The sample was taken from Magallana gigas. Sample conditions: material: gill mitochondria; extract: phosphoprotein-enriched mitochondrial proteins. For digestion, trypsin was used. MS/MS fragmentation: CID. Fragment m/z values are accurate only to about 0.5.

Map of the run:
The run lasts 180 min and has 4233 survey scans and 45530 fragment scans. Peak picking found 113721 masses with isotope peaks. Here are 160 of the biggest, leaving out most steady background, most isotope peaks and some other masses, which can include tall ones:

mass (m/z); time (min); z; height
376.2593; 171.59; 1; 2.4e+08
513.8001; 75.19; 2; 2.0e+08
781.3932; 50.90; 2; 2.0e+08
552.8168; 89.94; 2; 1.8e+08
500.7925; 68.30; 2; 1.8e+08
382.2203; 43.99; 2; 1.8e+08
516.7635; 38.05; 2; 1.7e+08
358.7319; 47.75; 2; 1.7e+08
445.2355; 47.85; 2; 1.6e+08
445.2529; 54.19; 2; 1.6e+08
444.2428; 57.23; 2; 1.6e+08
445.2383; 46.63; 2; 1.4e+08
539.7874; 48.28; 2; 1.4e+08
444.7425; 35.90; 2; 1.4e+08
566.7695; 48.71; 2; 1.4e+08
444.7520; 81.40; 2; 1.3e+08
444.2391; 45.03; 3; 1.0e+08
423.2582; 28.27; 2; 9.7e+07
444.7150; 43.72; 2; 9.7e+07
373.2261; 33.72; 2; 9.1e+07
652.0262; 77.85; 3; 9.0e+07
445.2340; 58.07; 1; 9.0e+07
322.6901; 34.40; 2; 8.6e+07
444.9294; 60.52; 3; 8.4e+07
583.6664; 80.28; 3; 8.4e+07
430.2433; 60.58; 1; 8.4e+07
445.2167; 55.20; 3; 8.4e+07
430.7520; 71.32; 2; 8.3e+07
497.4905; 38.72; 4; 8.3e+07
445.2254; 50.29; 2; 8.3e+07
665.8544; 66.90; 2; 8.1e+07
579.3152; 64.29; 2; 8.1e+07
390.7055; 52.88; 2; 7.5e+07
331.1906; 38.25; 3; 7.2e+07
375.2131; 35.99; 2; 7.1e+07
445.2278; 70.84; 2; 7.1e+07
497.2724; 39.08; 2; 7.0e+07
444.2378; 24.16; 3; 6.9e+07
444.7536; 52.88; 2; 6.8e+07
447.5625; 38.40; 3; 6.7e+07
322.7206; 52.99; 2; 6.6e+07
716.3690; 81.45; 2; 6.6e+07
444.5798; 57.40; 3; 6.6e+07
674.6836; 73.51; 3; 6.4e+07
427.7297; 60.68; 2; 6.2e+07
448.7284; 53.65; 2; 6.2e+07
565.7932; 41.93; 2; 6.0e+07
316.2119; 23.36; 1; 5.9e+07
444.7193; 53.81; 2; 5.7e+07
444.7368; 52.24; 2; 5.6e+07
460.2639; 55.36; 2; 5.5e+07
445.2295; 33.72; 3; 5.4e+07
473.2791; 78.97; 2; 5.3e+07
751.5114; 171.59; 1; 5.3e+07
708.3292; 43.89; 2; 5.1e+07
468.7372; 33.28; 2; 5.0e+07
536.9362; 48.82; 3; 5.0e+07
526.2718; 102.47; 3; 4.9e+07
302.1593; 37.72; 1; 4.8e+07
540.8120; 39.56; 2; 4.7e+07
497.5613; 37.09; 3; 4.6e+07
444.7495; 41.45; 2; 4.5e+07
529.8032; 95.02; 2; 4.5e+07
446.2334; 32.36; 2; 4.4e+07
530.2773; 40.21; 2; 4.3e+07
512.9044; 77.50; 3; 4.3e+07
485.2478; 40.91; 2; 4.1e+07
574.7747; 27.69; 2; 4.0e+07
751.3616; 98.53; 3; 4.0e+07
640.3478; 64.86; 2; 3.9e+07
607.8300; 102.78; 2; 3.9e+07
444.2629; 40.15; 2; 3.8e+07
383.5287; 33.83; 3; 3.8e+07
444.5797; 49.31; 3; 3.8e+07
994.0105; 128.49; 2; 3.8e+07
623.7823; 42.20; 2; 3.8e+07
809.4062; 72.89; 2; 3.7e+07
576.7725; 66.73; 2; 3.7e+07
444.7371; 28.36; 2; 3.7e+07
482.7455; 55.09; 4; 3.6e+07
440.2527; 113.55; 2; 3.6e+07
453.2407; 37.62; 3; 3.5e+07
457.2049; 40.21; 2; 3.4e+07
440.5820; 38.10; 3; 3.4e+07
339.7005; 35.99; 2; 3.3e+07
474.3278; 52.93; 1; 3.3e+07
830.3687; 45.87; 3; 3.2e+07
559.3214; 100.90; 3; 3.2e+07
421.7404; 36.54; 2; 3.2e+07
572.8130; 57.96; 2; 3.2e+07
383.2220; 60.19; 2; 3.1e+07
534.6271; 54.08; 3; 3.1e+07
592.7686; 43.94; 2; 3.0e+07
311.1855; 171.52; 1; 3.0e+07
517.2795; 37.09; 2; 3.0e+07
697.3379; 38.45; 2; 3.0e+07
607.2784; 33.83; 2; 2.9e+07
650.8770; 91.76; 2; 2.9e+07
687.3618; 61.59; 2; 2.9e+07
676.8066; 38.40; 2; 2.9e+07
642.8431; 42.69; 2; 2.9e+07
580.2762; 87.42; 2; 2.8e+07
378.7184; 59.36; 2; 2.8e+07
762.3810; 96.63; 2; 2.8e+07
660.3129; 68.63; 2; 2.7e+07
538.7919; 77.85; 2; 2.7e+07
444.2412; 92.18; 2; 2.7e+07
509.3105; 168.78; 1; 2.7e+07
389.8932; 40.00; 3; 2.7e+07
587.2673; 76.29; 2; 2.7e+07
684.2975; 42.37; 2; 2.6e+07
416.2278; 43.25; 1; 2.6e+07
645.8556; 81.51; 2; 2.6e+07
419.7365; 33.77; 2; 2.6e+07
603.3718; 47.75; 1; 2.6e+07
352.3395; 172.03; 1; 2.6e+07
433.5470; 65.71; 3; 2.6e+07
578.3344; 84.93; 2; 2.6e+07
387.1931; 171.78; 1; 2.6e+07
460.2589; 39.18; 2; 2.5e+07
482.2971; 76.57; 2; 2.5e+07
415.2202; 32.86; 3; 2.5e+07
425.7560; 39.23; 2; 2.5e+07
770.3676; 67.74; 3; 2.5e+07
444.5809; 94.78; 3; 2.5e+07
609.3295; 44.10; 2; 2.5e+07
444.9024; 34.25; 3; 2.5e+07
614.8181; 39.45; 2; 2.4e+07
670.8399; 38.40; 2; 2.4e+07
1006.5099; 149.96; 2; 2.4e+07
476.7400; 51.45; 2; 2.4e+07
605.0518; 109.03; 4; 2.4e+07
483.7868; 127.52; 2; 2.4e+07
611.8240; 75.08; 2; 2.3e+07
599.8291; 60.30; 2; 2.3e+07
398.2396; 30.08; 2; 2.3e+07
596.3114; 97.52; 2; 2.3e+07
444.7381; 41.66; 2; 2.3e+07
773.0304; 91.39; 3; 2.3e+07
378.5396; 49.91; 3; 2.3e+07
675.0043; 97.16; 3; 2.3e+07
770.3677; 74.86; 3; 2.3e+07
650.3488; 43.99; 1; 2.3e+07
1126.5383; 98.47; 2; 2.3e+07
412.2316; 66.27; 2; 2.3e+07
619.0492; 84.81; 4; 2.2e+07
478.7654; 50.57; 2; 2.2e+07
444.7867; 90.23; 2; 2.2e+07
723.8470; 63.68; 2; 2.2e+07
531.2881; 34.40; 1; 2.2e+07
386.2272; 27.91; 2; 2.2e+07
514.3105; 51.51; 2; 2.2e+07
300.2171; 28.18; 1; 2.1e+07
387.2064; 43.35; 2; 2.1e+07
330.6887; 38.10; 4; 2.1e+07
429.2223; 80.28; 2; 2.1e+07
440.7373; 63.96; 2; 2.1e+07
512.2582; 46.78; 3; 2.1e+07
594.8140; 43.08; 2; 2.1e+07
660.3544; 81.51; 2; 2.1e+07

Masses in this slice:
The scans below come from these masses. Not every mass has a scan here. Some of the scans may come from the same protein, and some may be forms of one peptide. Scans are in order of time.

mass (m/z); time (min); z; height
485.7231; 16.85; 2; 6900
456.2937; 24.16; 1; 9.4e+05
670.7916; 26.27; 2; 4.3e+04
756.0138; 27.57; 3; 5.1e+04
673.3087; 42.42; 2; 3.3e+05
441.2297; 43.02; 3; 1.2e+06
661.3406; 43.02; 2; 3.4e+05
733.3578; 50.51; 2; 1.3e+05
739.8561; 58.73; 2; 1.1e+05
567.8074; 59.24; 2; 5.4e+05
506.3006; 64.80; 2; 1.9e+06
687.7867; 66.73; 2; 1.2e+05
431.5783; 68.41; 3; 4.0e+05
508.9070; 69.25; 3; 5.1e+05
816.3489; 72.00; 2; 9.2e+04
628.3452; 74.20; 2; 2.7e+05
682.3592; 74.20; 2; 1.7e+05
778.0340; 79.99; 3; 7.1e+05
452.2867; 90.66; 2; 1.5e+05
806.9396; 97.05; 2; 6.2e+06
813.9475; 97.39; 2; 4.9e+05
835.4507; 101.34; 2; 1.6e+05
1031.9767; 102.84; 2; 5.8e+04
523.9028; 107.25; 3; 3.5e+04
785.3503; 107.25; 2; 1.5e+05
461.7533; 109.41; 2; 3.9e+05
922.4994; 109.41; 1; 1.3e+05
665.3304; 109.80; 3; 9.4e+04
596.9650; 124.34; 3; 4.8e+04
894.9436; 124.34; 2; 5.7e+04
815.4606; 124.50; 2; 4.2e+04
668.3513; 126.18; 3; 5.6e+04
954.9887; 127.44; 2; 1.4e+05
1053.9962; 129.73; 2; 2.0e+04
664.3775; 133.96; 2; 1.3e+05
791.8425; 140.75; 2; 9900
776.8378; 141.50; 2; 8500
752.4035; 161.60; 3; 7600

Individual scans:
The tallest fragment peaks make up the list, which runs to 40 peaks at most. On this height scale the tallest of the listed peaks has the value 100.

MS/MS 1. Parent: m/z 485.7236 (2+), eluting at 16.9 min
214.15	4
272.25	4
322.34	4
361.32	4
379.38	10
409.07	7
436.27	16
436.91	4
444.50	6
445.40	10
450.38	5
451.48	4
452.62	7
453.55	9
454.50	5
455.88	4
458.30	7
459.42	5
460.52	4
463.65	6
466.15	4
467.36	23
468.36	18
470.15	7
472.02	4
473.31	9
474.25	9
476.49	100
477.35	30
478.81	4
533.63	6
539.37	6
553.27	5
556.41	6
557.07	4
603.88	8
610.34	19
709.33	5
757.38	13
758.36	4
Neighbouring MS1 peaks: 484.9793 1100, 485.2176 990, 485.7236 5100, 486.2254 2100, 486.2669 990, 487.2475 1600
Likeliest peptide: VNM(ox)GGSFSR
P(correct): 0.99
Fragment matches: b2 at 214.15, b3 at 361.32, y7 2+ at 379.38, y8 2+ at 436.27, b5-NH3 at 458.30, parent-H2O 2+ at 476.49, y5 at 553.27, y6 at 610.34, b7 at 709.33, y7 at 757.38, y7 iso1 at 758.36

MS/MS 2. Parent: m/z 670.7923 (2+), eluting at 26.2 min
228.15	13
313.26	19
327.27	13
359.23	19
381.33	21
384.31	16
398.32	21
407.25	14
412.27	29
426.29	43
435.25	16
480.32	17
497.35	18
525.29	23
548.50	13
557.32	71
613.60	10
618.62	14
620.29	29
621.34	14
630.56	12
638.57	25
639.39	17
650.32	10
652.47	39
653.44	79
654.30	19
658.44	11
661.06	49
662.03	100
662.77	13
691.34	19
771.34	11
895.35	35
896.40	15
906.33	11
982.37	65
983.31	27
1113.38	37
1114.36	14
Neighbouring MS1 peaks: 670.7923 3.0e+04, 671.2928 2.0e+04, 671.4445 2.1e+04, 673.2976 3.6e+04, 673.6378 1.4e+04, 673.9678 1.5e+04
Likeliest peptide: NLMSGM(ox)AGQC(cam)QK
P(correct): 0.99
Fragment matches: b2 at 228.15, b3 at 359.23, y3 at 435.25, y10 2+ at 557.32, y5 at 620.29, y5 iso1 at 621.34, b6 at 650.32, parent-H2O 2+ at 662.03, y6 at 691.34, y8 at 895.35, y8 iso1 at 896.40, b9 at 906.33, y9 at 982.37, y9 iso1 at 983.31, y10 at 1113.38, y10 iso1 at 1114.36

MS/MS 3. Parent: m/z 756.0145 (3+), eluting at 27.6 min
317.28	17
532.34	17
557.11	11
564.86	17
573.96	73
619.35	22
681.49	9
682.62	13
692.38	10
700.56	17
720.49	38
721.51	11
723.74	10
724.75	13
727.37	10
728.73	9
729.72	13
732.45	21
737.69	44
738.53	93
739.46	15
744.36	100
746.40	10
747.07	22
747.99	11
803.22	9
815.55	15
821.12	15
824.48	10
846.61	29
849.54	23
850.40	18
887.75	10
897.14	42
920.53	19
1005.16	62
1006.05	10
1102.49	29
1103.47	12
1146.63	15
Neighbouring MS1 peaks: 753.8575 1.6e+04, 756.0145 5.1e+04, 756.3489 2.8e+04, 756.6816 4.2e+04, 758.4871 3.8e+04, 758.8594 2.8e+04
Likeliest peptide: EQSETSENKSPEAETSGTINK
P(correct): 0.99
Fragment matches: a3 at 317.28, y5 at 532.34, y11-H2O 2+ or y16 3+ at 564.86, y11 2+ at 573.96, y6 at 619.35, y13 2+ at 681.49, b13-H2O 2+ at 700.56, y7 at 720.49, y7 iso1 at 721.51, y14 2+ at 738.53, y15 2+ at 803.22, b15-H2O 2+ at 815.55, b15 2+ at 824.48, y16 2+ at 846.61, y8 at 849.54, y17 2+ at 897.14, y9 at 920.53, y19 2+ at 1005.16, b10-H2O at 1102.49, b10-H2O iso1 at 1103.47, y11 at 1146.63

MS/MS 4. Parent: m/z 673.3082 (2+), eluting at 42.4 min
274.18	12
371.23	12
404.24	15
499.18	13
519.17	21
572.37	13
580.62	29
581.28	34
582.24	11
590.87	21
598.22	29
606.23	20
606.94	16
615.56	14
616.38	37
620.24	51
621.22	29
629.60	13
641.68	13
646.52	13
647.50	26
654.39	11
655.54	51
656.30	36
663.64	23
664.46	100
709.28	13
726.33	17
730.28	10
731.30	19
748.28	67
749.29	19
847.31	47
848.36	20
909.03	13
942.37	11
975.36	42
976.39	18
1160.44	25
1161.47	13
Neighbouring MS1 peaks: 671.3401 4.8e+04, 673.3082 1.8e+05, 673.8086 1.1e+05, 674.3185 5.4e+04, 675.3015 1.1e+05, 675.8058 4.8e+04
Likeliest peptide: NAGQQVQTDTHF
P(correct): 0.99
Fragment matches: b4 at 371.23, y3 at 404.24, b5 at 499.18, y4 at 519.17, b11 2+ at 590.87, b6 at 598.22, y11 2+ at 616.38, y5 at 620.24, parent-H2O 2+ at 664.46, b7-NH3 at 709.28, b7 at 726.33, y6-H2O at 730.28, y6-NH3 at 731.30, y6 at 748.28, y6 iso1 at 749.29, y7 at 847.31, y7 iso1 at 848.36, b9 at 942.37, y8 at 975.36, y8 iso1 at 976.39, y10 at 1160.44, y10 iso1 at 1161.47

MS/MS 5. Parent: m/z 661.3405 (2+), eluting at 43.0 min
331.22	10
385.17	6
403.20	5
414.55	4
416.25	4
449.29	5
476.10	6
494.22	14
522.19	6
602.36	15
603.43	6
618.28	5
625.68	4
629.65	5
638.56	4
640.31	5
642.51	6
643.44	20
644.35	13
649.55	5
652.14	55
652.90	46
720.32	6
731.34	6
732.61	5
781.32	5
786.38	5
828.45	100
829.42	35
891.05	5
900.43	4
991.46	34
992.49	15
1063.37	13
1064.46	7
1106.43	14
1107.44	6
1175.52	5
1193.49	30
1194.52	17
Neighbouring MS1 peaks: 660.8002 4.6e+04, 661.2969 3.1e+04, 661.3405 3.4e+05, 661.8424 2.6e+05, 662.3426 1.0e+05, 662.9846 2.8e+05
Likeliest peptide: KSDYPESVQLR
P(correct): 0.99
Fragment matches: b3 at 331.22, y3 at 416.25, b4-H2O at 476.10, b4 at 494.22, y5 at 602.36, y5 iso1 at 603.43, parent-H2O 2+ at 652.14, b6 at 720.32, y6 at 731.34, y7 at 828.45, y7 iso1 at 829.42, y8 at 991.46, y8 iso1 at 992.49, y9 at 1106.43, y9 iso1 at 1107.44, y10-H2O at 1175.52, y10 at 1193.49, y10 iso1 at 1194.52

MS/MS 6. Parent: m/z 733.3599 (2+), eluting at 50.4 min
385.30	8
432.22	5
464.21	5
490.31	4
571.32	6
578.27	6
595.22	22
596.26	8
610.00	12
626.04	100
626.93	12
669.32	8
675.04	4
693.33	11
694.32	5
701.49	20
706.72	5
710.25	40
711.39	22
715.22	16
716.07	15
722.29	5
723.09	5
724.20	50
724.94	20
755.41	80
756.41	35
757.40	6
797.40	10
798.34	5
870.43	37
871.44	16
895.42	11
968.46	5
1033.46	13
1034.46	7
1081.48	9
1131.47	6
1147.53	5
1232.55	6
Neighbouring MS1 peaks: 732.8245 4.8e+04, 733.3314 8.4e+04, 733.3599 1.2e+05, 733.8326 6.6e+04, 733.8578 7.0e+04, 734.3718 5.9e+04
Likeliest peptide: LRDWPEGNYTSK
P(correct): 0.99
Fragment matches: b3 at 385.30, b4 at 571.32, y5-NH3 at 595.22, y5-NH3 iso1 at 596.26, y6 at 669.32, parent-H2O 2+ at 724.20, b6 at 797.40, y8 at 895.42, b8 at 968.46, y9 at 1081.48, b9 at 1131.47, b10 at 1232.55

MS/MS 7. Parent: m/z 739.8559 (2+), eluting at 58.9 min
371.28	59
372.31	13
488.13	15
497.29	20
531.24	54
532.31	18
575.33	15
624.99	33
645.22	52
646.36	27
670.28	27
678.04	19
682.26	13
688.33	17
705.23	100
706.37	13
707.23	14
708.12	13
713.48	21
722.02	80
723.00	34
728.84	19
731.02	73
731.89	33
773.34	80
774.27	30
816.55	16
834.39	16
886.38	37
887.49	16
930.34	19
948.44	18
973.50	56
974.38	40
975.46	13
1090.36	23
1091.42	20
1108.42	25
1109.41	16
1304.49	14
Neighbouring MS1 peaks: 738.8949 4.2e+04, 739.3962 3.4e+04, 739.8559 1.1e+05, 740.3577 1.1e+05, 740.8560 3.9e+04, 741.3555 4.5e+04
Likeliest peptide: ETFQSLQNC(cam)PVR
P(correct): 0.99
Fragment matches: y3 at 371.28, y3 iso1 at 372.31, b4-H2O at 488.13, y4 at 531.24, y4 iso1 at 532.31, b5-H2O at 575.33, y10 2+ at 624.99, y5 at 645.22, y5 iso1 at 646.36, b6-H2O at 688.33, parent-H2O 2+ at 731.02, y6 at 773.34, y6 iso1 at 774.27, b7 at 834.39, y7 at 886.38, y7 iso1 at 887.49, b8-H2O at 930.34, b8 at 948.44, y8 at 973.50, y8 iso1 at 974.38, b9-H2O at 1090.36, b9 at 1108.42, b9 iso1 at 1109.41, b11 at 1304.49

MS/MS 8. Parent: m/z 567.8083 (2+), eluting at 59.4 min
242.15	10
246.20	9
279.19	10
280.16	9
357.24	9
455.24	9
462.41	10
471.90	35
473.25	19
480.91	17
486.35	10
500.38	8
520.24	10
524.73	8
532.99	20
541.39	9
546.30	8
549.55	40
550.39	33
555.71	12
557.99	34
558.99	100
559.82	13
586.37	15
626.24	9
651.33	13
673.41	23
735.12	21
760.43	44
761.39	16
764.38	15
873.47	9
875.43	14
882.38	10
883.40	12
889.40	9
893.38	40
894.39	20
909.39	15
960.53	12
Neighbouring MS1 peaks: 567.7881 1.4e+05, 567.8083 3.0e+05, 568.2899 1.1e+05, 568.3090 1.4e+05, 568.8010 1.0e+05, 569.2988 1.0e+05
Likeliest peptide: SSSLSSLNIAR
P(correct): 0.99
Fragment matches: y2 at 246.20, b4-H2O at 357.24, y4-H2O at 455.24, y9-H2O 2+ at 471.90, y4 at 473.25, y9 2+ at 480.91, parent-H2O 2+ at 558.99, y5 at 586.37, y6 at 673.41, y7 at 760.43, y7 iso1 at 761.39, y8 at 873.47, b9 at 889.40, y9 or b10 at 960.53

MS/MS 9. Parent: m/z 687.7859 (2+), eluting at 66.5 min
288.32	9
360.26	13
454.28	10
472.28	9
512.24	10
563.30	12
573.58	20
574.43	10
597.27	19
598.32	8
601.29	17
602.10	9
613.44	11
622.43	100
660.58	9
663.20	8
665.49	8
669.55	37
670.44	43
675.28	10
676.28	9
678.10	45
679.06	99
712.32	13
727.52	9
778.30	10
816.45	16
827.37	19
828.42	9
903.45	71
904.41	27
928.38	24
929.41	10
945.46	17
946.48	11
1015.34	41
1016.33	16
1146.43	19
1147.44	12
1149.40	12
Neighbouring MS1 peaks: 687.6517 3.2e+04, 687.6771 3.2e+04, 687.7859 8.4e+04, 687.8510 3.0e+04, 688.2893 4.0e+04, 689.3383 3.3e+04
Likeliest peptide: MPMSTDDFSSTR
P(correct): 0.99
Fragment matches: b3 at 360.26, y5 at 597.27, y5 iso1 at 598.32, y11-H2O 2+ at 613.44, y11 2+ at 622.43, b6 at 663.20, parent-H2O 2+ at 679.06, y6 at 712.32, b7 at 778.30, y7 at 827.37, y7 iso1 at 828.42, y8 at 928.38, y8 iso1 at 929.41, y9 at 1015.34, y9 iso1 at 1016.33, y10 at 1146.43, y10 iso1 at 1147.44

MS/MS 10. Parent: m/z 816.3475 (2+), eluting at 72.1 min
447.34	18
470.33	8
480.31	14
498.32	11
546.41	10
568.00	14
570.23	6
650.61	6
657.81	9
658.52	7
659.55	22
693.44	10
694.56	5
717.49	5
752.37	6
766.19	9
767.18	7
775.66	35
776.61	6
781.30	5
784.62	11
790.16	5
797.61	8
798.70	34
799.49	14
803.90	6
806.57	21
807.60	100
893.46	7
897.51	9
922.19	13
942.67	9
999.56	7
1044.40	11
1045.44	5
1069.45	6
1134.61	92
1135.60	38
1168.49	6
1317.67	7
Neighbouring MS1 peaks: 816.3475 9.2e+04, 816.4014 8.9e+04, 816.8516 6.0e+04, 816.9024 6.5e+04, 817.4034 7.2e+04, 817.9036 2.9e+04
Likeliest peptide: QWTGDM(ox)GFM(ox)VGTNR
P(correct): 0.99
Fragment matches: y4 at 447.34, y5 at 546.41, b5-H2O at 570.23, y12 2+ at 659.55, y6 at 693.44, y6 iso1 at 694.56, b6-H2O at 717.49, y13 2+ at 752.37, parent-H2O 2+ at 807.60, y8 at 897.51, y9 at 1044.40, y9 iso1 at 1045.44, b9-NH3 at 1069.45, b10-NH3 at 1168.49, y12 at 1317.67

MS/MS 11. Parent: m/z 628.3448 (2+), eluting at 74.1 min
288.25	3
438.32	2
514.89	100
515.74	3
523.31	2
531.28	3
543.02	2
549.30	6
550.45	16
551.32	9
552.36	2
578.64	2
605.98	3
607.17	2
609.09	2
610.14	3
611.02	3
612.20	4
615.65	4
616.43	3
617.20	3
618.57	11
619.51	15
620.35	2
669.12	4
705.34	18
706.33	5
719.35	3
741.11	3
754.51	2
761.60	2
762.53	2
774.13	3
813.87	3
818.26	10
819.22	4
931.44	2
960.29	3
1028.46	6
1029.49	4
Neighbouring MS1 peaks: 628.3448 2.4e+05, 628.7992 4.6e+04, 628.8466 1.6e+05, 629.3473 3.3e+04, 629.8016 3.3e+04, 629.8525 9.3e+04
Likeliest peptide: VGAPLIC(pam)NELR
P(correct): 0.90
Fragment matches: y2 at 288.25, b5 at 438.32, y8 2+ at 514.89, a6 at 523.31, y4 at 531.28, y9 2+ at 550.45, parent-H2O 2+ at 619.51, y5 at 705.34, y5 iso1 at 706.33, y6 at 818.26, y6 iso1 at 819.22, y7 at 931.44, y8 at 1028.46, y8 iso1 at 1029.49

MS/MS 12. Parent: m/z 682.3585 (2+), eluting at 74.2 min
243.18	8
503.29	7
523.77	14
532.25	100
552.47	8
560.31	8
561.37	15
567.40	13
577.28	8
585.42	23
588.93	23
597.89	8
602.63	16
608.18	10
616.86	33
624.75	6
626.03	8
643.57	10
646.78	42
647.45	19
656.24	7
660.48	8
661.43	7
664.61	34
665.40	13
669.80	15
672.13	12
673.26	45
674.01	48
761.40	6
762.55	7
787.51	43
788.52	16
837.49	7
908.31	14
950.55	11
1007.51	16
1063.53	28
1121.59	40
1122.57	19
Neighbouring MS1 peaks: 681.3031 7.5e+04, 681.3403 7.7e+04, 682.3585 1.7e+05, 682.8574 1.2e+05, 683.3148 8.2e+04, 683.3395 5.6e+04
Likeliest peptide: IENGYTTPLLDK
P(correct): 0.99
Fragment matches: b2 at 243.18, y10-H2O 2+ at 552.47, b5-NH3 at 560.31, y10 2+ at 561.37, y5-H2O at 567.40, b5 at 577.28, y5 at 585.42, y11-H2O 2+ at 616.86, y11 2+ at 626.03, parent-H2O 2+ at 673.26, b7-H2O at 761.40, y7 at 787.51, y7 iso1 at 788.52, y8 at 950.55, y9 at 1007.51, y10 at 1121.59, y10 iso1 at 1122.57

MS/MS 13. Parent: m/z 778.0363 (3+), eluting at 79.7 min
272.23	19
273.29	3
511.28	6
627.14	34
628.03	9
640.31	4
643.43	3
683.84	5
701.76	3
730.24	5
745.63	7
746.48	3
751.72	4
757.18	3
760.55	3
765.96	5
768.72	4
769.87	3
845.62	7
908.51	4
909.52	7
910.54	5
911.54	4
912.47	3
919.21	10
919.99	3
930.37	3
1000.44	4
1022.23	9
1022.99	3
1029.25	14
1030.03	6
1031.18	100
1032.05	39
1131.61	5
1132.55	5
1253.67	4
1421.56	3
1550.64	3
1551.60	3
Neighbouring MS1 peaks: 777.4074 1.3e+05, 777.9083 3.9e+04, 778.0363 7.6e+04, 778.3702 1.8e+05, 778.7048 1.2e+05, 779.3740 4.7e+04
Likeliest peptide: SGMGYM(ox)STVGYTGIEPGIKDPR
P(correct): 0.95
Fragment matches: y2 at 272.23, b6 at 643.43, y13 2+ at 701.76, b7 at 730.24, y14 2+ at 751.72, y16 2+ at 845.62, b18 2+ at 909.52, y17 2+ at 919.21, b9 at 930.37, y18 2+ at 1000.44, b20-H2O 2+ at 1022.23, y19 2+ at 1029.25, b20 2+ at 1031.18, b11-H2O at 1132.55, b14 at 1421.56, b15 at 1550.64, b15 iso1 at 1551.60

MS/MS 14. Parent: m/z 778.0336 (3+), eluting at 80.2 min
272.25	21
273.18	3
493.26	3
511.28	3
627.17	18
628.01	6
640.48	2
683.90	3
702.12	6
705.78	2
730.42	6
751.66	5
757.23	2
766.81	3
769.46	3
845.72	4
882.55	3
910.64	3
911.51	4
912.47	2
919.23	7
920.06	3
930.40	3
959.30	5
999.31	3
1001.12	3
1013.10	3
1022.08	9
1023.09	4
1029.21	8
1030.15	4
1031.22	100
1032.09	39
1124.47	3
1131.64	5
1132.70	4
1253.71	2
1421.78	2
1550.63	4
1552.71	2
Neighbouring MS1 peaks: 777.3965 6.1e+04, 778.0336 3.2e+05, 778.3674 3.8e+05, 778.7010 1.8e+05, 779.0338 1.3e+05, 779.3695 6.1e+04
The same precursor as scan 13. Shared peaks include that scan's b14, b15, b20 2+, y2, y14 2+, y16 2+, y17 2+ and y19 2+.
Likeliest peptide: SGMGYM(ox)STVGYTGIEPGIKDPR
P(correct): 0.80
Next best: SGM(ox)GYMSTVGYTGIEPGIKDPR (0.10)
Fragment matches (best match): y2 at 272.25, y14 2+ at 751.66, b15-H2O 2+ at 766.81, y16 2+ at 845.72, y8 at 911.51, y17 2+ at 919.23, b9 at 930.40, b20-H2O 2+ at 1022.08, y19 2+ at 1029.21, b20 2+ at 1031.22, b14 at 1421.78, b15 at 1550.63

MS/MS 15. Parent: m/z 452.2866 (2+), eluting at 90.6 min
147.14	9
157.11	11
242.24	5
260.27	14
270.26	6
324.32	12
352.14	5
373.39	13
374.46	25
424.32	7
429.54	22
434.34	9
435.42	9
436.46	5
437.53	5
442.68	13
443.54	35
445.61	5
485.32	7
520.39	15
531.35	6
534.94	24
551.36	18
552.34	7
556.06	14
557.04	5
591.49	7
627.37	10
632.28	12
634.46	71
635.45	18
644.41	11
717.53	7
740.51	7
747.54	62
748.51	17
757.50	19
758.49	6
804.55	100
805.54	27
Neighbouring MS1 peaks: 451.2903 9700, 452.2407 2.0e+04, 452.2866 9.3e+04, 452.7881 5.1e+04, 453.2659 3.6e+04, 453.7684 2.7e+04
Likeliest peptide: VGINFIIK
P(correct): 0.99
Fragment matches: y1 at 147.14, b2 at 157.11, y2 at 260.27, b3 at 270.26, y3 at 373.39, y6 2+ at 374.46, parent-H2O 2+ at 443.54, y4 at 520.39, b5 at 531.35, b6-NH3 at 627.37, y5 at 634.46, y5 iso1 at 635.45, b6 at 644.41, b7-NH3 at 740.51, y6 at 747.54, y6 iso1 at 748.51, b7 at 757.50, b7 iso1 at 758.49, y7 at 804.55, y7 iso1 at 805.54

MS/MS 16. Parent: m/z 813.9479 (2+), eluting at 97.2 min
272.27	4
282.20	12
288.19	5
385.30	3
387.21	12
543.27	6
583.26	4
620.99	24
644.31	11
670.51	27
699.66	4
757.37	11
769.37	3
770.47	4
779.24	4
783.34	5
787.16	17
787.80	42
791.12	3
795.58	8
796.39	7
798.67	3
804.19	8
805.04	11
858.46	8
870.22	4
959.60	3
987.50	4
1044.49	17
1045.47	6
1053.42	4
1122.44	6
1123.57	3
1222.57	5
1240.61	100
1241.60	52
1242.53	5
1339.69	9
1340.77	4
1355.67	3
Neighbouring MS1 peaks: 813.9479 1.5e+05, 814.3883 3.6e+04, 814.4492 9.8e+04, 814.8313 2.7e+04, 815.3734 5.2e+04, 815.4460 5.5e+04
Likeliest peptide: LC(pam)VPVGETITGTLPR
P(correct): 0.75
Fragment matches: y2 at 272.27, b2 at 288.19, y3 at 385.30, b3 at 387.21, y5 at 543.27, b5 at 583.26, y12 2+ at 620.99, y6 at 644.31, y13 2+ at 670.51, y7 at 757.37, b7 at 769.37, parent-H2O 2+ at 805.04, y8 at 858.46, y9 at 987.50, y10 at 1044.49, y10 iso1 at 1045.47, y12-H2O at 1222.57, y12 at 1240.61, y12 iso1 at 1241.60, y13 at 1339.69, y13 iso1 at 1340.77, b13 at 1355.67

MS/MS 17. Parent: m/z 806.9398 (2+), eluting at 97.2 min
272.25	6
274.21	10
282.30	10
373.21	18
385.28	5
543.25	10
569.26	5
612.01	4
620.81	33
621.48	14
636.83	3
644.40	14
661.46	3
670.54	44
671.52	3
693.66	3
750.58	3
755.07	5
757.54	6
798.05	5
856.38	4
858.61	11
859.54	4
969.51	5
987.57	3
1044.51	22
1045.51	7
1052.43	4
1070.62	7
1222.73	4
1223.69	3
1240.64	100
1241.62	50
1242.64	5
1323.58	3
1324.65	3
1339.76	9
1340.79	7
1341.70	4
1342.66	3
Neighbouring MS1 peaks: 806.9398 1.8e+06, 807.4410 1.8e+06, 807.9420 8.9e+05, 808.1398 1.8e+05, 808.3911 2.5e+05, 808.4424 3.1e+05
Likeliest peptide: LC(cam)VPVGETITGTLPR
P(correct): 0.99
Fragment matches: y2 at 272.25, b2 at 274.21, b3 at 373.21, y3 at 385.28, y5 at 543.25, b5 at 569.26, y12 2+ at 620.81, y6 at 644.40, y13-H2O 2+ at 661.46, y13 2+ at 670.54, y14 2+ at 750.58, y7 at 757.54, parent-H2O 2+ at 798.05, b8 at 856.38, y8 at 858.61, y8 iso1 at 859.54, y9 at 987.57, y10 at 1044.51, y10 iso1 at 1045.51, b10-H2O at 1052.43, b10 at 1070.62, y12-H2O at 1222.73, y12 at 1240.64, y12 iso1 at 1241.62, b13-H2O at 1323.58, y13 at 1339.76, y13 iso1 at 1340.79

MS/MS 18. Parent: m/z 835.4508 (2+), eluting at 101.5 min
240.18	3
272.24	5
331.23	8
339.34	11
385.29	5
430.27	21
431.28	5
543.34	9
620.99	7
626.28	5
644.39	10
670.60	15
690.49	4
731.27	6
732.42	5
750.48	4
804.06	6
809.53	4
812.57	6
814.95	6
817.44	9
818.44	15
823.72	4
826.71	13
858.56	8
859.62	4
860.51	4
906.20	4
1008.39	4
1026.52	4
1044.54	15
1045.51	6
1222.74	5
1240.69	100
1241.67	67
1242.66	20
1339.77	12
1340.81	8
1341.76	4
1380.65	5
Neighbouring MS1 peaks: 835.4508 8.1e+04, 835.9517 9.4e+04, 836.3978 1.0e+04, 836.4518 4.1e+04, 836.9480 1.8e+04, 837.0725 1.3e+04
Against scan 17, the neutral mass is about 57.02 Da heavier. Shared peaks include that scan's y6, y8, y10, y12, y12 2+, y13, y13 2+ and y14 2+. Shifted by that mass: that scan's b2 to 331.23, b3 to 430.27.
Likeliest peptide: (cam)-LC(cam)VPVGETITGTLPR
P(correct): 0.85
Fragment matches: y2 at 272.24, b2 at 331.23, y3 at 385.29, b3 at 430.27, b3 iso1 at 431.28, y5 at 543.34, y12 2+ at 620.99, y6 at 644.39, y13 2+ at 670.60, y14 2+ at 750.48, b7 at 812.57, parent-H2O 2+ at 826.71, y8 at 858.56, y8 iso1 at 859.62, b9-H2O at 1008.39, b9 at 1026.52, y10 at 1044.54, y10 iso1 at 1045.51, y12-H2O at 1222.74, y12 at 1240.69, y12 iso1 at 1241.67, y13 at 1339.77, y13 iso1 at 1340.81, b13-H2O at 1380.65

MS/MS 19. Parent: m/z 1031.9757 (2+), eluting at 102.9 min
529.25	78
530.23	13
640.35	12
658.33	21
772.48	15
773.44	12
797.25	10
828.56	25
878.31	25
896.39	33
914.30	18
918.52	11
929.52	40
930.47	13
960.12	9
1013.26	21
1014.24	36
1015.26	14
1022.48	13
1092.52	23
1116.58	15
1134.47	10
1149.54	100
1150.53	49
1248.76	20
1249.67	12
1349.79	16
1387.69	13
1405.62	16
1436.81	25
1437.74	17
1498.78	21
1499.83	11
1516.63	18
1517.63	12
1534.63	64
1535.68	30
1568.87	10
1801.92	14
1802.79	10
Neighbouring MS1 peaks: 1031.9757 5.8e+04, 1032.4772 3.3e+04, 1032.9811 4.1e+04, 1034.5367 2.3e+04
Likeliest peptide: SGMGYMSTVGYTGIEPGIKD
P(correct): 0.99
Fragment matches: y5 at 529.25, y5 iso1 at 530.23, y6-H2O at 640.35, y6 at 658.33, b8-H2O at 797.25, y8 at 828.56, b9-H2O at 896.39, b9 at 914.30, y9 at 929.52, y9 iso1 at 930.47, y18 2+ at 960.12, y10 at 1092.52, b11-H2O at 1116.58, b11 at 1134.47, y11 at 1149.54, y11 iso1 at 1150.53, y12 at 1248.76, y12 iso1 at 1249.67, y13 at 1349.79, b14-H2O at 1387.69, b14 at 1405.62, y14 at 1436.81, y14 iso1 at 1437.74, b15-H2O at 1516.63, b15-H2O iso1 at 1517.63, b15 at 1534.63, b15 iso1 at 1535.68, b18 at 1801.92, b18 iso1 at 1802.79

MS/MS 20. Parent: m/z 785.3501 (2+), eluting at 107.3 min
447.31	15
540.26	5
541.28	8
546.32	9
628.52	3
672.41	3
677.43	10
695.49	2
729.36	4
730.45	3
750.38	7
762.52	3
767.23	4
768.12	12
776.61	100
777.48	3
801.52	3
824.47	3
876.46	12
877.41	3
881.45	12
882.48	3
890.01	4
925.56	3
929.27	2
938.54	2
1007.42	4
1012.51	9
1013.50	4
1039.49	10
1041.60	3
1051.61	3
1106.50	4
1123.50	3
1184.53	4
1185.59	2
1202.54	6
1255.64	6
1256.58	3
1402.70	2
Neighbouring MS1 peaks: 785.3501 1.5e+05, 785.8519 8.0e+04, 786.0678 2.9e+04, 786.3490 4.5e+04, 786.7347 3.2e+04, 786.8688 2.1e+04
Likeliest peptide: QWAGDMGFMVGTNR
P(correct): 0.99
Fragment matches: y4 at 447.31, b5-H2O at 540.26, b5-NH3 at 541.28, y5 at 546.32, y12 2+ at 628.52, b6-NH3 at 672.41, y6 at 677.43, b7-NH3 at 729.36, parent-H2O 2+ at 776.61, y7 at 824.47, b8-NH3 at 876.46, b8-NH3 iso1 at 877.41, y8 at 881.45, y8 iso1 at 882.48, b9-NH3 at 1007.42, y9 at 1012.51, y9 iso1 at 1013.50, b10-NH3 at 1106.50, b10 at 1123.50, y11 at 1184.53, y11 iso1 at 1185.59, y12 at 1255.64, y12 iso1 at 1256.58

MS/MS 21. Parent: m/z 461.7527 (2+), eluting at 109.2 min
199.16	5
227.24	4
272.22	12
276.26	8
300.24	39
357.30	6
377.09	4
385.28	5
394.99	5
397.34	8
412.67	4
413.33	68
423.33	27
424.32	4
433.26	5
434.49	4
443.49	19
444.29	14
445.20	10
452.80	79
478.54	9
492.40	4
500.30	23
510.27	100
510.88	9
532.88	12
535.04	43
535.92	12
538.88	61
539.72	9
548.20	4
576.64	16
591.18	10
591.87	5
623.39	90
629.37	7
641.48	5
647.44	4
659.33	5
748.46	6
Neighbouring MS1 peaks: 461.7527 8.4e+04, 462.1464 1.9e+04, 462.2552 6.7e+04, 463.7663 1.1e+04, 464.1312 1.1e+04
Likeliest peptide: (ac)-SGLISFTR
P(correct): 0.98
Fragment matches: a3 at 272.22, y2 at 276.26, b3 at 300.24, a4 at 385.28, y7 2+ at 397.34, b4 at 413.33, y3 at 423.33, y3 iso1 at 424.32, parent-H2O 2+ at 452.80, y4-H2O at 492.40, b5 at 500.30, y4 at 510.27, y5 at 623.39, b6-H2O at 629.37, b6 at 647.44, b7 at 748.46

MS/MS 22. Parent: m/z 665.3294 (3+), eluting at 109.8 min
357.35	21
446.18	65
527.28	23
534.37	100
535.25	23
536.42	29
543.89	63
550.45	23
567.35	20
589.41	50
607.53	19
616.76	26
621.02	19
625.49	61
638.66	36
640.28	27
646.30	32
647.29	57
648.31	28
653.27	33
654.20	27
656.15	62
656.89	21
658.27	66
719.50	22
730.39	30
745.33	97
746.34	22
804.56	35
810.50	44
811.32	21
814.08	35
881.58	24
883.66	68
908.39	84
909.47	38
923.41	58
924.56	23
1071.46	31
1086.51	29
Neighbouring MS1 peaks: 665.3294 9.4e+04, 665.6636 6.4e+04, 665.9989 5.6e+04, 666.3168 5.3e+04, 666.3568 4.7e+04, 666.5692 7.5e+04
Likeliest peptide: DLKPENLLYYSPDPDSK
P(correct): 0.99
Fragment matches: y4 at 446.18, y9-H2O 2+ at 527.28, y9 2+ at 536.42, b9 2+ at 543.89, y15 3+ at 589.41, b10-NH3 2+ or b10-H2O 2+ at 616.76, b10 2+ at 625.49, y6-H2O or y11-H2O 2+ at 640.28, y6 at 658.27, y7 at 745.33, y7 iso1 at 746.34, b7 at 810.50, b7 iso1 at 811.32, y15 2+ at 883.66, y8 at 908.39, y8 iso1 at 909.47, b8 at 923.41, y9 at 1071.46, b9 at 1086.51

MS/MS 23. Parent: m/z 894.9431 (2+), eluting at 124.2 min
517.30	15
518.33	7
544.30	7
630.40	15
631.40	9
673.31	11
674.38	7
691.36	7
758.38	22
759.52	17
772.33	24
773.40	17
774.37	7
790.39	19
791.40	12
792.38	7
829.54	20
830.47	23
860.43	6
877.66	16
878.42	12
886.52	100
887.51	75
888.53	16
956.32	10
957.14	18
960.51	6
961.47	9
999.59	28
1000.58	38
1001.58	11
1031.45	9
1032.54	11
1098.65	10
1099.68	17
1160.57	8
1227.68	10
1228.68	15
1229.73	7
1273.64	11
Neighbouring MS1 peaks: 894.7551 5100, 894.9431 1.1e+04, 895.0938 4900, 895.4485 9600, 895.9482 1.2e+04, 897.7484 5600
Likeliest peptide: SMEDVEVIGAQIDNLR
P(correct): 0.99
Fragment matches: y4 at 517.30, b5-H2O at 544.30, y5 at 630.40, b6-H2O at 673.31, b6 at 691.36, y6 at 758.38, b7-H2O at 772.33, b7 at 790.39, b7 iso1 at 791.40, y7 at 829.54, y8 at 886.52, b9 at 960.51, y9 at 999.59, b10 at 1031.45, y10 at 1098.65, y11 at 1227.68

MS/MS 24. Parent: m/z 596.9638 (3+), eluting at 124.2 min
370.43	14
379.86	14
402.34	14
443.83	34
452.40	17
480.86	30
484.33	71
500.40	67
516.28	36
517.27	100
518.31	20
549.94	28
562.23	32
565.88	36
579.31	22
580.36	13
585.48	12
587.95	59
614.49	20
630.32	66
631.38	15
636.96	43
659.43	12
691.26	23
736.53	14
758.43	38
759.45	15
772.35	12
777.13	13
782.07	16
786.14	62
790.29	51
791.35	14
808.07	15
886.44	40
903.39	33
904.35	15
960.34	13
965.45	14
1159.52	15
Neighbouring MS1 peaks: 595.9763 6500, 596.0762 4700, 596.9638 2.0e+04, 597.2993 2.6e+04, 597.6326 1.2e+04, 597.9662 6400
The same neutral mass as scan 23, in a different charge state and at about the same time. Shared peaks include that scan's b6, b7, b9, y4, y5, y6 and y8.
Likeliest peptide: SMEDVEVIGAQIDNLR
P(correct): 0.99
Fragment matches: y6 2+ at 379.86, y3 at 402.34, y8 2+ at 443.83, b8 2+ at 452.40, b9 2+ at 480.86, y9 2+ at 500.40, b10 2+ at 516.28, y4 at 517.27, y4 iso1 at 518.31, y10 2+ at 549.94, b5 at 562.23, y11 2+ at 614.49, y5 at 630.32, y5 iso1 at 631.38, b12 2+ at 636.96, b6 at 691.26, y6 at 758.43, y6 iso1 at 759.45, b7-H2O at 772.35, y14-H2O 2+ at 777.13, y14 2+ at 786.14, b7 at 790.29, b7 iso1 at 791.35, b15 2+ at 808.07, y8 at 886.44, b8 at 903.39, b8 iso1 at 904.35, b9 at 960.34, b11 at 1159.52

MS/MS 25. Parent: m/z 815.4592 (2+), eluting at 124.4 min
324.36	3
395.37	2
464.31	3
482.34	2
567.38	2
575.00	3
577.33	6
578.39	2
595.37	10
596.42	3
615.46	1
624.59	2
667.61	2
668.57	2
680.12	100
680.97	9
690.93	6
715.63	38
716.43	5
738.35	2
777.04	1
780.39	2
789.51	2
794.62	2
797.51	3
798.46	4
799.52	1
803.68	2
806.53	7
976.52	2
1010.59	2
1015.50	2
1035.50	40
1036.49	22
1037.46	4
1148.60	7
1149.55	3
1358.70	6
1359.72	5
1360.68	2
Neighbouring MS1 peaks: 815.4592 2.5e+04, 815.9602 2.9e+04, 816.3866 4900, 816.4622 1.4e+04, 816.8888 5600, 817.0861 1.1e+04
Likeliest peptide: SIAPILPSLAEEVYK
P(correct): 0.90
Fragment matches: b5-H2O at 464.31, y10 2+ at 575.00, b6-H2O at 577.33, b6-H2O iso1 at 578.39, b6 at 595.37, b6 iso1 at 596.42, y12 2+ at 680.12, y13 2+ at 715.63, y6 at 738.35, parent-H2O 2+ at 806.53, y9 at 1035.50, y9 iso1 at 1036.49, y10 at 1148.60, y10 iso1 at 1149.55, y12 at 1358.70, y12 iso1 at 1359.72

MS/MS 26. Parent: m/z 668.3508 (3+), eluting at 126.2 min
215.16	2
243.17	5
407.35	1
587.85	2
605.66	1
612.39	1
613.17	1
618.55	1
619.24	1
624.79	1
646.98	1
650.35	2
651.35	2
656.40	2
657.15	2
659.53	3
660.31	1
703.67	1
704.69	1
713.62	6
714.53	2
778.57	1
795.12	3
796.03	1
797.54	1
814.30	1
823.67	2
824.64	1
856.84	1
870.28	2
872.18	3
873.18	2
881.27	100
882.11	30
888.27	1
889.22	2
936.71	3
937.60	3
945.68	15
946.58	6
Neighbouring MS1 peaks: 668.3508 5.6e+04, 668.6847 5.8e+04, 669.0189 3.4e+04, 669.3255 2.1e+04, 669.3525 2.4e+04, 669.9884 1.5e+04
Against scan 12, the neutral mass is about 639.33 Da heavier. Shared peaks include scan 12's b2. Shifted by that mass, divided by the ion's charge: scan 12's y10 2+ to 881.27 (y15 2+ here), y11 2+ to 945.68 (y16 2+ here).
Likeliest peptide: IEN(deam)GYTTPLLDKYIFSK
P(correct): 0.80
Fragment matches: a2 at 215.16, b2 at 243.17, a6 at 651.35, y5 at 657.15, y12 2+ at 713.62, y13 2+ at 795.12, y14 2+ at 823.67, y15-H2O 2+ at 872.18, y15 2+ at 881.27, y16-H2O 2+ at 936.71, y16 2+ at 945.68

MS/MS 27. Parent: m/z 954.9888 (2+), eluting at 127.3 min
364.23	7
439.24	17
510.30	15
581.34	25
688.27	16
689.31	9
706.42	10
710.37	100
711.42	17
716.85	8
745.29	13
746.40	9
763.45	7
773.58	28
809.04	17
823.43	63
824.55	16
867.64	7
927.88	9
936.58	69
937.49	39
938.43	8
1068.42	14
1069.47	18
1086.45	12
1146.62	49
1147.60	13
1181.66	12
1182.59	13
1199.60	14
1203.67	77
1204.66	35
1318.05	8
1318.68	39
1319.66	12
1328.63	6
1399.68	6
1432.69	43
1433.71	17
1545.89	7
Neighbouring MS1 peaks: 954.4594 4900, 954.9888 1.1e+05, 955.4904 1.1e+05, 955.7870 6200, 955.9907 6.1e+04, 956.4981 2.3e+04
Likeliest peptide: no reliable match

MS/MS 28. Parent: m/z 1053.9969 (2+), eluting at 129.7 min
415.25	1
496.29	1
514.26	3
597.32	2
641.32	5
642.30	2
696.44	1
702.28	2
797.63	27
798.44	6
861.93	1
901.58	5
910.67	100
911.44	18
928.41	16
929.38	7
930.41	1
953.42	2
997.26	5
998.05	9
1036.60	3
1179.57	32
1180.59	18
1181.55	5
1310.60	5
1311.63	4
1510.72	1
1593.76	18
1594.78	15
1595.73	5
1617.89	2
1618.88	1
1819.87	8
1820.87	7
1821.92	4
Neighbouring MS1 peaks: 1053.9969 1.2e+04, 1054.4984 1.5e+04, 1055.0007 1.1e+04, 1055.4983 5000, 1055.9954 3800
Likeliest peptide: IC(pam)PEPWMPESGLVTDSFK
P(correct): 0.90
Fragment matches: b4 at 514.26, y5 at 597.32, y6 at 696.44, y14 2+ at 797.63, y16-H2O 2+ at 901.58, y16 2+ at 910.67, b7 at 928.41, b7 iso1 at 929.38, y9 at 953.42, y11 at 1179.57, y11 iso1 at 1180.59, y12 at 1310.60, y12 iso1 at 1311.63, b13 at 1510.72, y14 at 1593.76, y14 iso1 at 1594.78, y16 at 1819.87, y16 iso1 at 1820.87

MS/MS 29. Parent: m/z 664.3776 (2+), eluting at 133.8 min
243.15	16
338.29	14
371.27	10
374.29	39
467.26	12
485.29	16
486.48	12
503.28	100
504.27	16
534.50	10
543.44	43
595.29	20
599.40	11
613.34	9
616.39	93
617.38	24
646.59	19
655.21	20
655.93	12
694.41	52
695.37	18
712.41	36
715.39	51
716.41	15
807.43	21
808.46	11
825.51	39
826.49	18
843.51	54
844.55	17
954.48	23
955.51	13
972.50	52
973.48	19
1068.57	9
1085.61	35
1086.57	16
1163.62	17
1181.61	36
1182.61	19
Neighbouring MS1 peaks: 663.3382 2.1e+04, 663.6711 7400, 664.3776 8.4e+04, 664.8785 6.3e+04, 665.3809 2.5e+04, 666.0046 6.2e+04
Likeliest peptide: EIIEQVLENIK
P(correct): 0.99
Fragment matches: b2 at 243.15, b3-H2O at 338.29, y3 at 374.29, b4-H2O at 467.26, b4 at 485.29, y4 at 503.28, y4 iso1 at 504.27, y9-H2O 2+ at 534.50, y9 2+ at 543.44, b5-H2O at 595.29, b5 at 613.34, y5 at 616.39, y5 iso1 at 617.38, parent-H2O 2+ at 655.21, b6-H2O at 694.41, b6 at 712.41, y6 at 715.39, y6 iso1 at 716.41, b7-H2O at 807.43, b7 at 825.51, y7 at 843.51, y7 iso1 at 844.55, b8 at 954.48, y8 at 972.50, y8 iso1 at 973.48, b9 at 1068.57, y9 at 1085.61, y9 iso1 at 1086.57, b10-H2O at 1163.62, b10 at 1181.61, b10 iso1 at 1182.61

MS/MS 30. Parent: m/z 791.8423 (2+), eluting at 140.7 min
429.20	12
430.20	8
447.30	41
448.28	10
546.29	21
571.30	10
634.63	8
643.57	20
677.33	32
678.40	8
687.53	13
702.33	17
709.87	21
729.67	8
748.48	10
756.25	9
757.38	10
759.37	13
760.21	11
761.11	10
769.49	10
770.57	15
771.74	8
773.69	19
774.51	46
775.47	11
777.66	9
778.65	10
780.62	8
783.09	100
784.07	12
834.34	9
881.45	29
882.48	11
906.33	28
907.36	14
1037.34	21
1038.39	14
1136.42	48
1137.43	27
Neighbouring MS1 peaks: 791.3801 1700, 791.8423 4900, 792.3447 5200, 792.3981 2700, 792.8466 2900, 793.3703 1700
Likeliest peptide: (pyro)-QWTGDMGFMVGTNR
P(correct): 0.99
Fragment matches: y4-H2O at 429.20, y4 at 447.30, y4 iso1 at 448.28, y5 at 546.29, b5 at 571.30, y12 2+ at 643.57, y6 at 677.33, y6 iso1 at 678.40, b6 at 702.33, b7 at 759.37, parent-H2O 2+ at 783.09, y8 at 881.45, y8 iso1 at 882.48, b8 at 906.33, b8 iso1 at 907.36, b9 at 1037.34, b9 iso1 at 1038.39, b10 at 1136.42, b10 iso1 at 1137.43

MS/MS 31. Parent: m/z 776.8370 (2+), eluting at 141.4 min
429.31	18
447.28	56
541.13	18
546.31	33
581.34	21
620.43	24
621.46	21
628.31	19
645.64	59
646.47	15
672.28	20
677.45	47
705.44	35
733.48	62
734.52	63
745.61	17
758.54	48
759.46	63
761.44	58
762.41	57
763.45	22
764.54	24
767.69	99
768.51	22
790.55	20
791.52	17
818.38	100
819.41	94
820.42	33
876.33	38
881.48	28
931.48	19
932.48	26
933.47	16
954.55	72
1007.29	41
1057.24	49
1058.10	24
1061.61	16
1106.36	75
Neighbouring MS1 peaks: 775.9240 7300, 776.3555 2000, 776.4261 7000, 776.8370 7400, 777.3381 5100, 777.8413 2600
Relative to scan 20, this peptide measures about 17.03 Da lighter. The peaks in common include scan 20's y4, y5, y6, y8 and y12 2+. Shifted by that mass: that scan's b10 to 1106.36.
Likeliest peptide: (pyro)-QWAGDMGFMVGTNR
P(correct): 0.90
Fragment matches: y4-H2O at 429.31, y4 at 447.28, b5 at 541.13, y5 at 546.31, y12 2+ at 628.31, b6 at 672.28, y6 at 677.45, parent-H2O 2+ at 767.69, b8 at 876.33, y8 at 881.48, b9 at 1007.29, b10 at 1106.36

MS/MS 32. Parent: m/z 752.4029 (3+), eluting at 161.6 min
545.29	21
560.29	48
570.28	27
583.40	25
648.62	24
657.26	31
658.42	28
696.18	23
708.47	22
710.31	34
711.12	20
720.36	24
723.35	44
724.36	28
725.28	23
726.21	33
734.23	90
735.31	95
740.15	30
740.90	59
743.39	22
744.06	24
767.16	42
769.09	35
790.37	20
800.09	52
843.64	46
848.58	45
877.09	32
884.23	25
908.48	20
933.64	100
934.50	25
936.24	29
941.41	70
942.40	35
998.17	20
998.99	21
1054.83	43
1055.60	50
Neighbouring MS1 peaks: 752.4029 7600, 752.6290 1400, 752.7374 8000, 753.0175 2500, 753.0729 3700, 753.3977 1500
Likeliest peptide: VVALDNINTSSSIGQVSFYIK
P(correct): 0.90
Fragment matches: y4 at 570.28, y5 at 657.26, b16 2+ at 800.09, b17 2+ at 843.64, y8 at 941.41, y8 iso1 at 942.40, b19 2+ at 998.99, b20 2+ at 1054.83

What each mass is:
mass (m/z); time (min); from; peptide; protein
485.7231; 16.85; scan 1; VNM(ox)GGSFSR; long-chain-fatty-acid--CoA ligase (A0A8W8IL50)
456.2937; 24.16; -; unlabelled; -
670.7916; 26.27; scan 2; NLMSGM(ox)AGQC(cam)QK; long-chain-fatty-acid--CoA ligase (A0A8W8IL50)
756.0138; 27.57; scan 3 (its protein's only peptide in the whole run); EQSETSENKSPEAETSGTINK; VWFA domain-containing protein (A0A8W8N857) (rests on one peptide)
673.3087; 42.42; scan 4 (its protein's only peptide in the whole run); NAGQQVQTDTHF; Beta-1,4-N-acetylgalactosaminyltransferase bre-4 (A0A8W8JD02) (rests on one peptide)
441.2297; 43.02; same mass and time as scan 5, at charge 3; KSDYPESVQLR; long-chain-fatty-acid--CoA ligase (A0A8W8IL50)
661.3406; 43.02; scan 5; KSDYPESVQLR; long-chain-fatty-acid--CoA ligase (A0A8W8IL50)
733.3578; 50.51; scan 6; LRDWPEGNYTSK; long-chain-fatty-acid--CoA ligase (A0A8W8IL50)
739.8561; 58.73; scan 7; ETFQSLQNC(cam)PVR; TIR domain-containing protein (A0A8W8JY81)
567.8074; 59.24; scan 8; SSSLSSLNIAR; TIR domain-containing protein (A0A8W8JY81)
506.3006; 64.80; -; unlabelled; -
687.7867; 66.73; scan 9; MPMSTDDFSSTR; Uncharacterized protein (A0A8W8M7U6)
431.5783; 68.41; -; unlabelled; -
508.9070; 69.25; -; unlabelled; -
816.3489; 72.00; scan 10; QWTGDM(ox)GFM(ox)VGTNR; Mammalian ependymin-related protein 1 (A0A8W8LRI1)
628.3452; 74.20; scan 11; VGAPLIC(pam)NELR; long-chain-fatty-acid--CoA ligase (A0A8W8IL50)
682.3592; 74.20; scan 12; IENGYTTPLLDK; long-chain-fatty-acid--CoA ligase (A0A8W8IL50)
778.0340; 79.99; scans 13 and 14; SGMGYM(ox)STVGYTGIEPGIKDPR; Mammalian ependymin-related protein 1 (A0A8W8LRI1)
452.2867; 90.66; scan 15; VGINFIIK; 28S ribosomal protein S7, mitochondrial (K1QWE2)
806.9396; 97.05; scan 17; LC(cam)VPVGETITGTLPR; Mammalian ependymin-related protein 1 (A0A8W8LRI1)
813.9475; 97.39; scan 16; LC(pam)VPVGETITGTLPR (uncertain); Mammalian ependymin-related protein 1 (A0A8W8LRI1), if the peptide is right
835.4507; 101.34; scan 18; (cam)-LC(cam)VPVGETITGTLPR; Mammalian ependymin-related protein 1 (A0A8W8LRI1)
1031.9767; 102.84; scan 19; SGMGYMSTVGYTGIEPGIKD; Mammalian ependymin-related protein 1 (A0A8W8LRI1)
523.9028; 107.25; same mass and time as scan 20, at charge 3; QWAGDMGFMVGTNR; a variant or close relative of Mammalian ependymin-related protein 1 (A0A8W8LRI1)
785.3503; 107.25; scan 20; QWAGDMGFMVGTNR; a variant or close relative of Mammalian ependymin-related protein 1 (A0A8W8LRI1)
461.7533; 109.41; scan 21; (ac)-SGLISFTR; Uncharacterized protein (A0A8W8M7U6)
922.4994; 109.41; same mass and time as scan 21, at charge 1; (ac)-SGLISFTR; Uncharacterized protein (A0A8W8M7U6)
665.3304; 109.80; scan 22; DLKPENLLYYSPDPDSK; Protein kinase domain-containing protein (A0A8W8LX77)
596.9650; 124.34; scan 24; SMEDVEVIGAQIDNLR; long-chain-fatty-acid--CoA ligase (A0A8W8IL50)
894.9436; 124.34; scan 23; SMEDVEVIGAQIDNLR; long-chain-fatty-acid--CoA ligase (A0A8W8IL50)
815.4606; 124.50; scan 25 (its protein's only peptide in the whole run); SIAPILPSLAEEVYK; isoleucine--tRNA ligase (A0A8W8I061) (rests on one peptide)
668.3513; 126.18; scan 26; IEN(deam)GYTTPLLDKYIFSK (uncertain); long-chain-fatty-acid--CoA ligase (A0A8W8IL50), if the peptide is right
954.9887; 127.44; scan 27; unlabelled; -
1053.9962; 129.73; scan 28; IC(pam)PEPWMPESGLVTDSFK; long-chain-fatty-acid--CoA ligase (A0A8W8IL50)
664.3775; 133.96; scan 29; EIIEQVLENIK; 28S ribosomal protein S7, mitochondrial (K1QWE2)
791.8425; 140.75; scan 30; (pyro)-QWTGDMGFMVGTNR; Mammalian ependymin-related protein 1 (A0A8W8LRI1)
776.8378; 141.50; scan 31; (pyro)-QWAGDMGFMVGTNR; a variant or close relative of Mammalian ependymin-related protein 1 (A0A8W8LRI1)
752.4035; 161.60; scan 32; VVALDNINTSSSIGQVSFYIK; Cytochrome b-c1 complex subunit 2, mitochondrial (A0A8W8MH45)

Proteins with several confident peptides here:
- Scans 1, 2, 5, 6, 11, 12, 23, 24 and 28: 8 peptides of long-chain-fatty-acid--CoA ligase (A0A8W8IL50, Magallana gigas). These scans cover residues 198-224, 257-268, 352-360, 374-385, 451-473 and 635-652 of its 672 residues. Scan 26 may belong here too.
- Scans 7 and 8: 2 peptides of TIR domain-containing protein (A0A8W8JY81, Magallana gigas). These scans cover residues 218-229 and 276-286 of its 881 residues.
- Scans 9 and 21: 2 peptides of Uncharacterized protein (A0A8W8M7U6, Magallana gigas). These scans cover residues 7-14 and 62-73 of its 142 residues.
- Scans 10, 13, 14, 17, 18, 19, 20, 30 and 31: 5 peptides of Mammalian ependymin-related protein 1 (A0A8W8LRI1, Magallana gigas) or of its close relatives. Scan 16 may belong here too.
- Scans 15 and 29: 2 peptides of 28S ribosomal protein S7, mitochondrial (CGI_10026789, K1QWE2, Magallana gigas). These scans cover residues 99-109 and 173-180 of its 232 residues.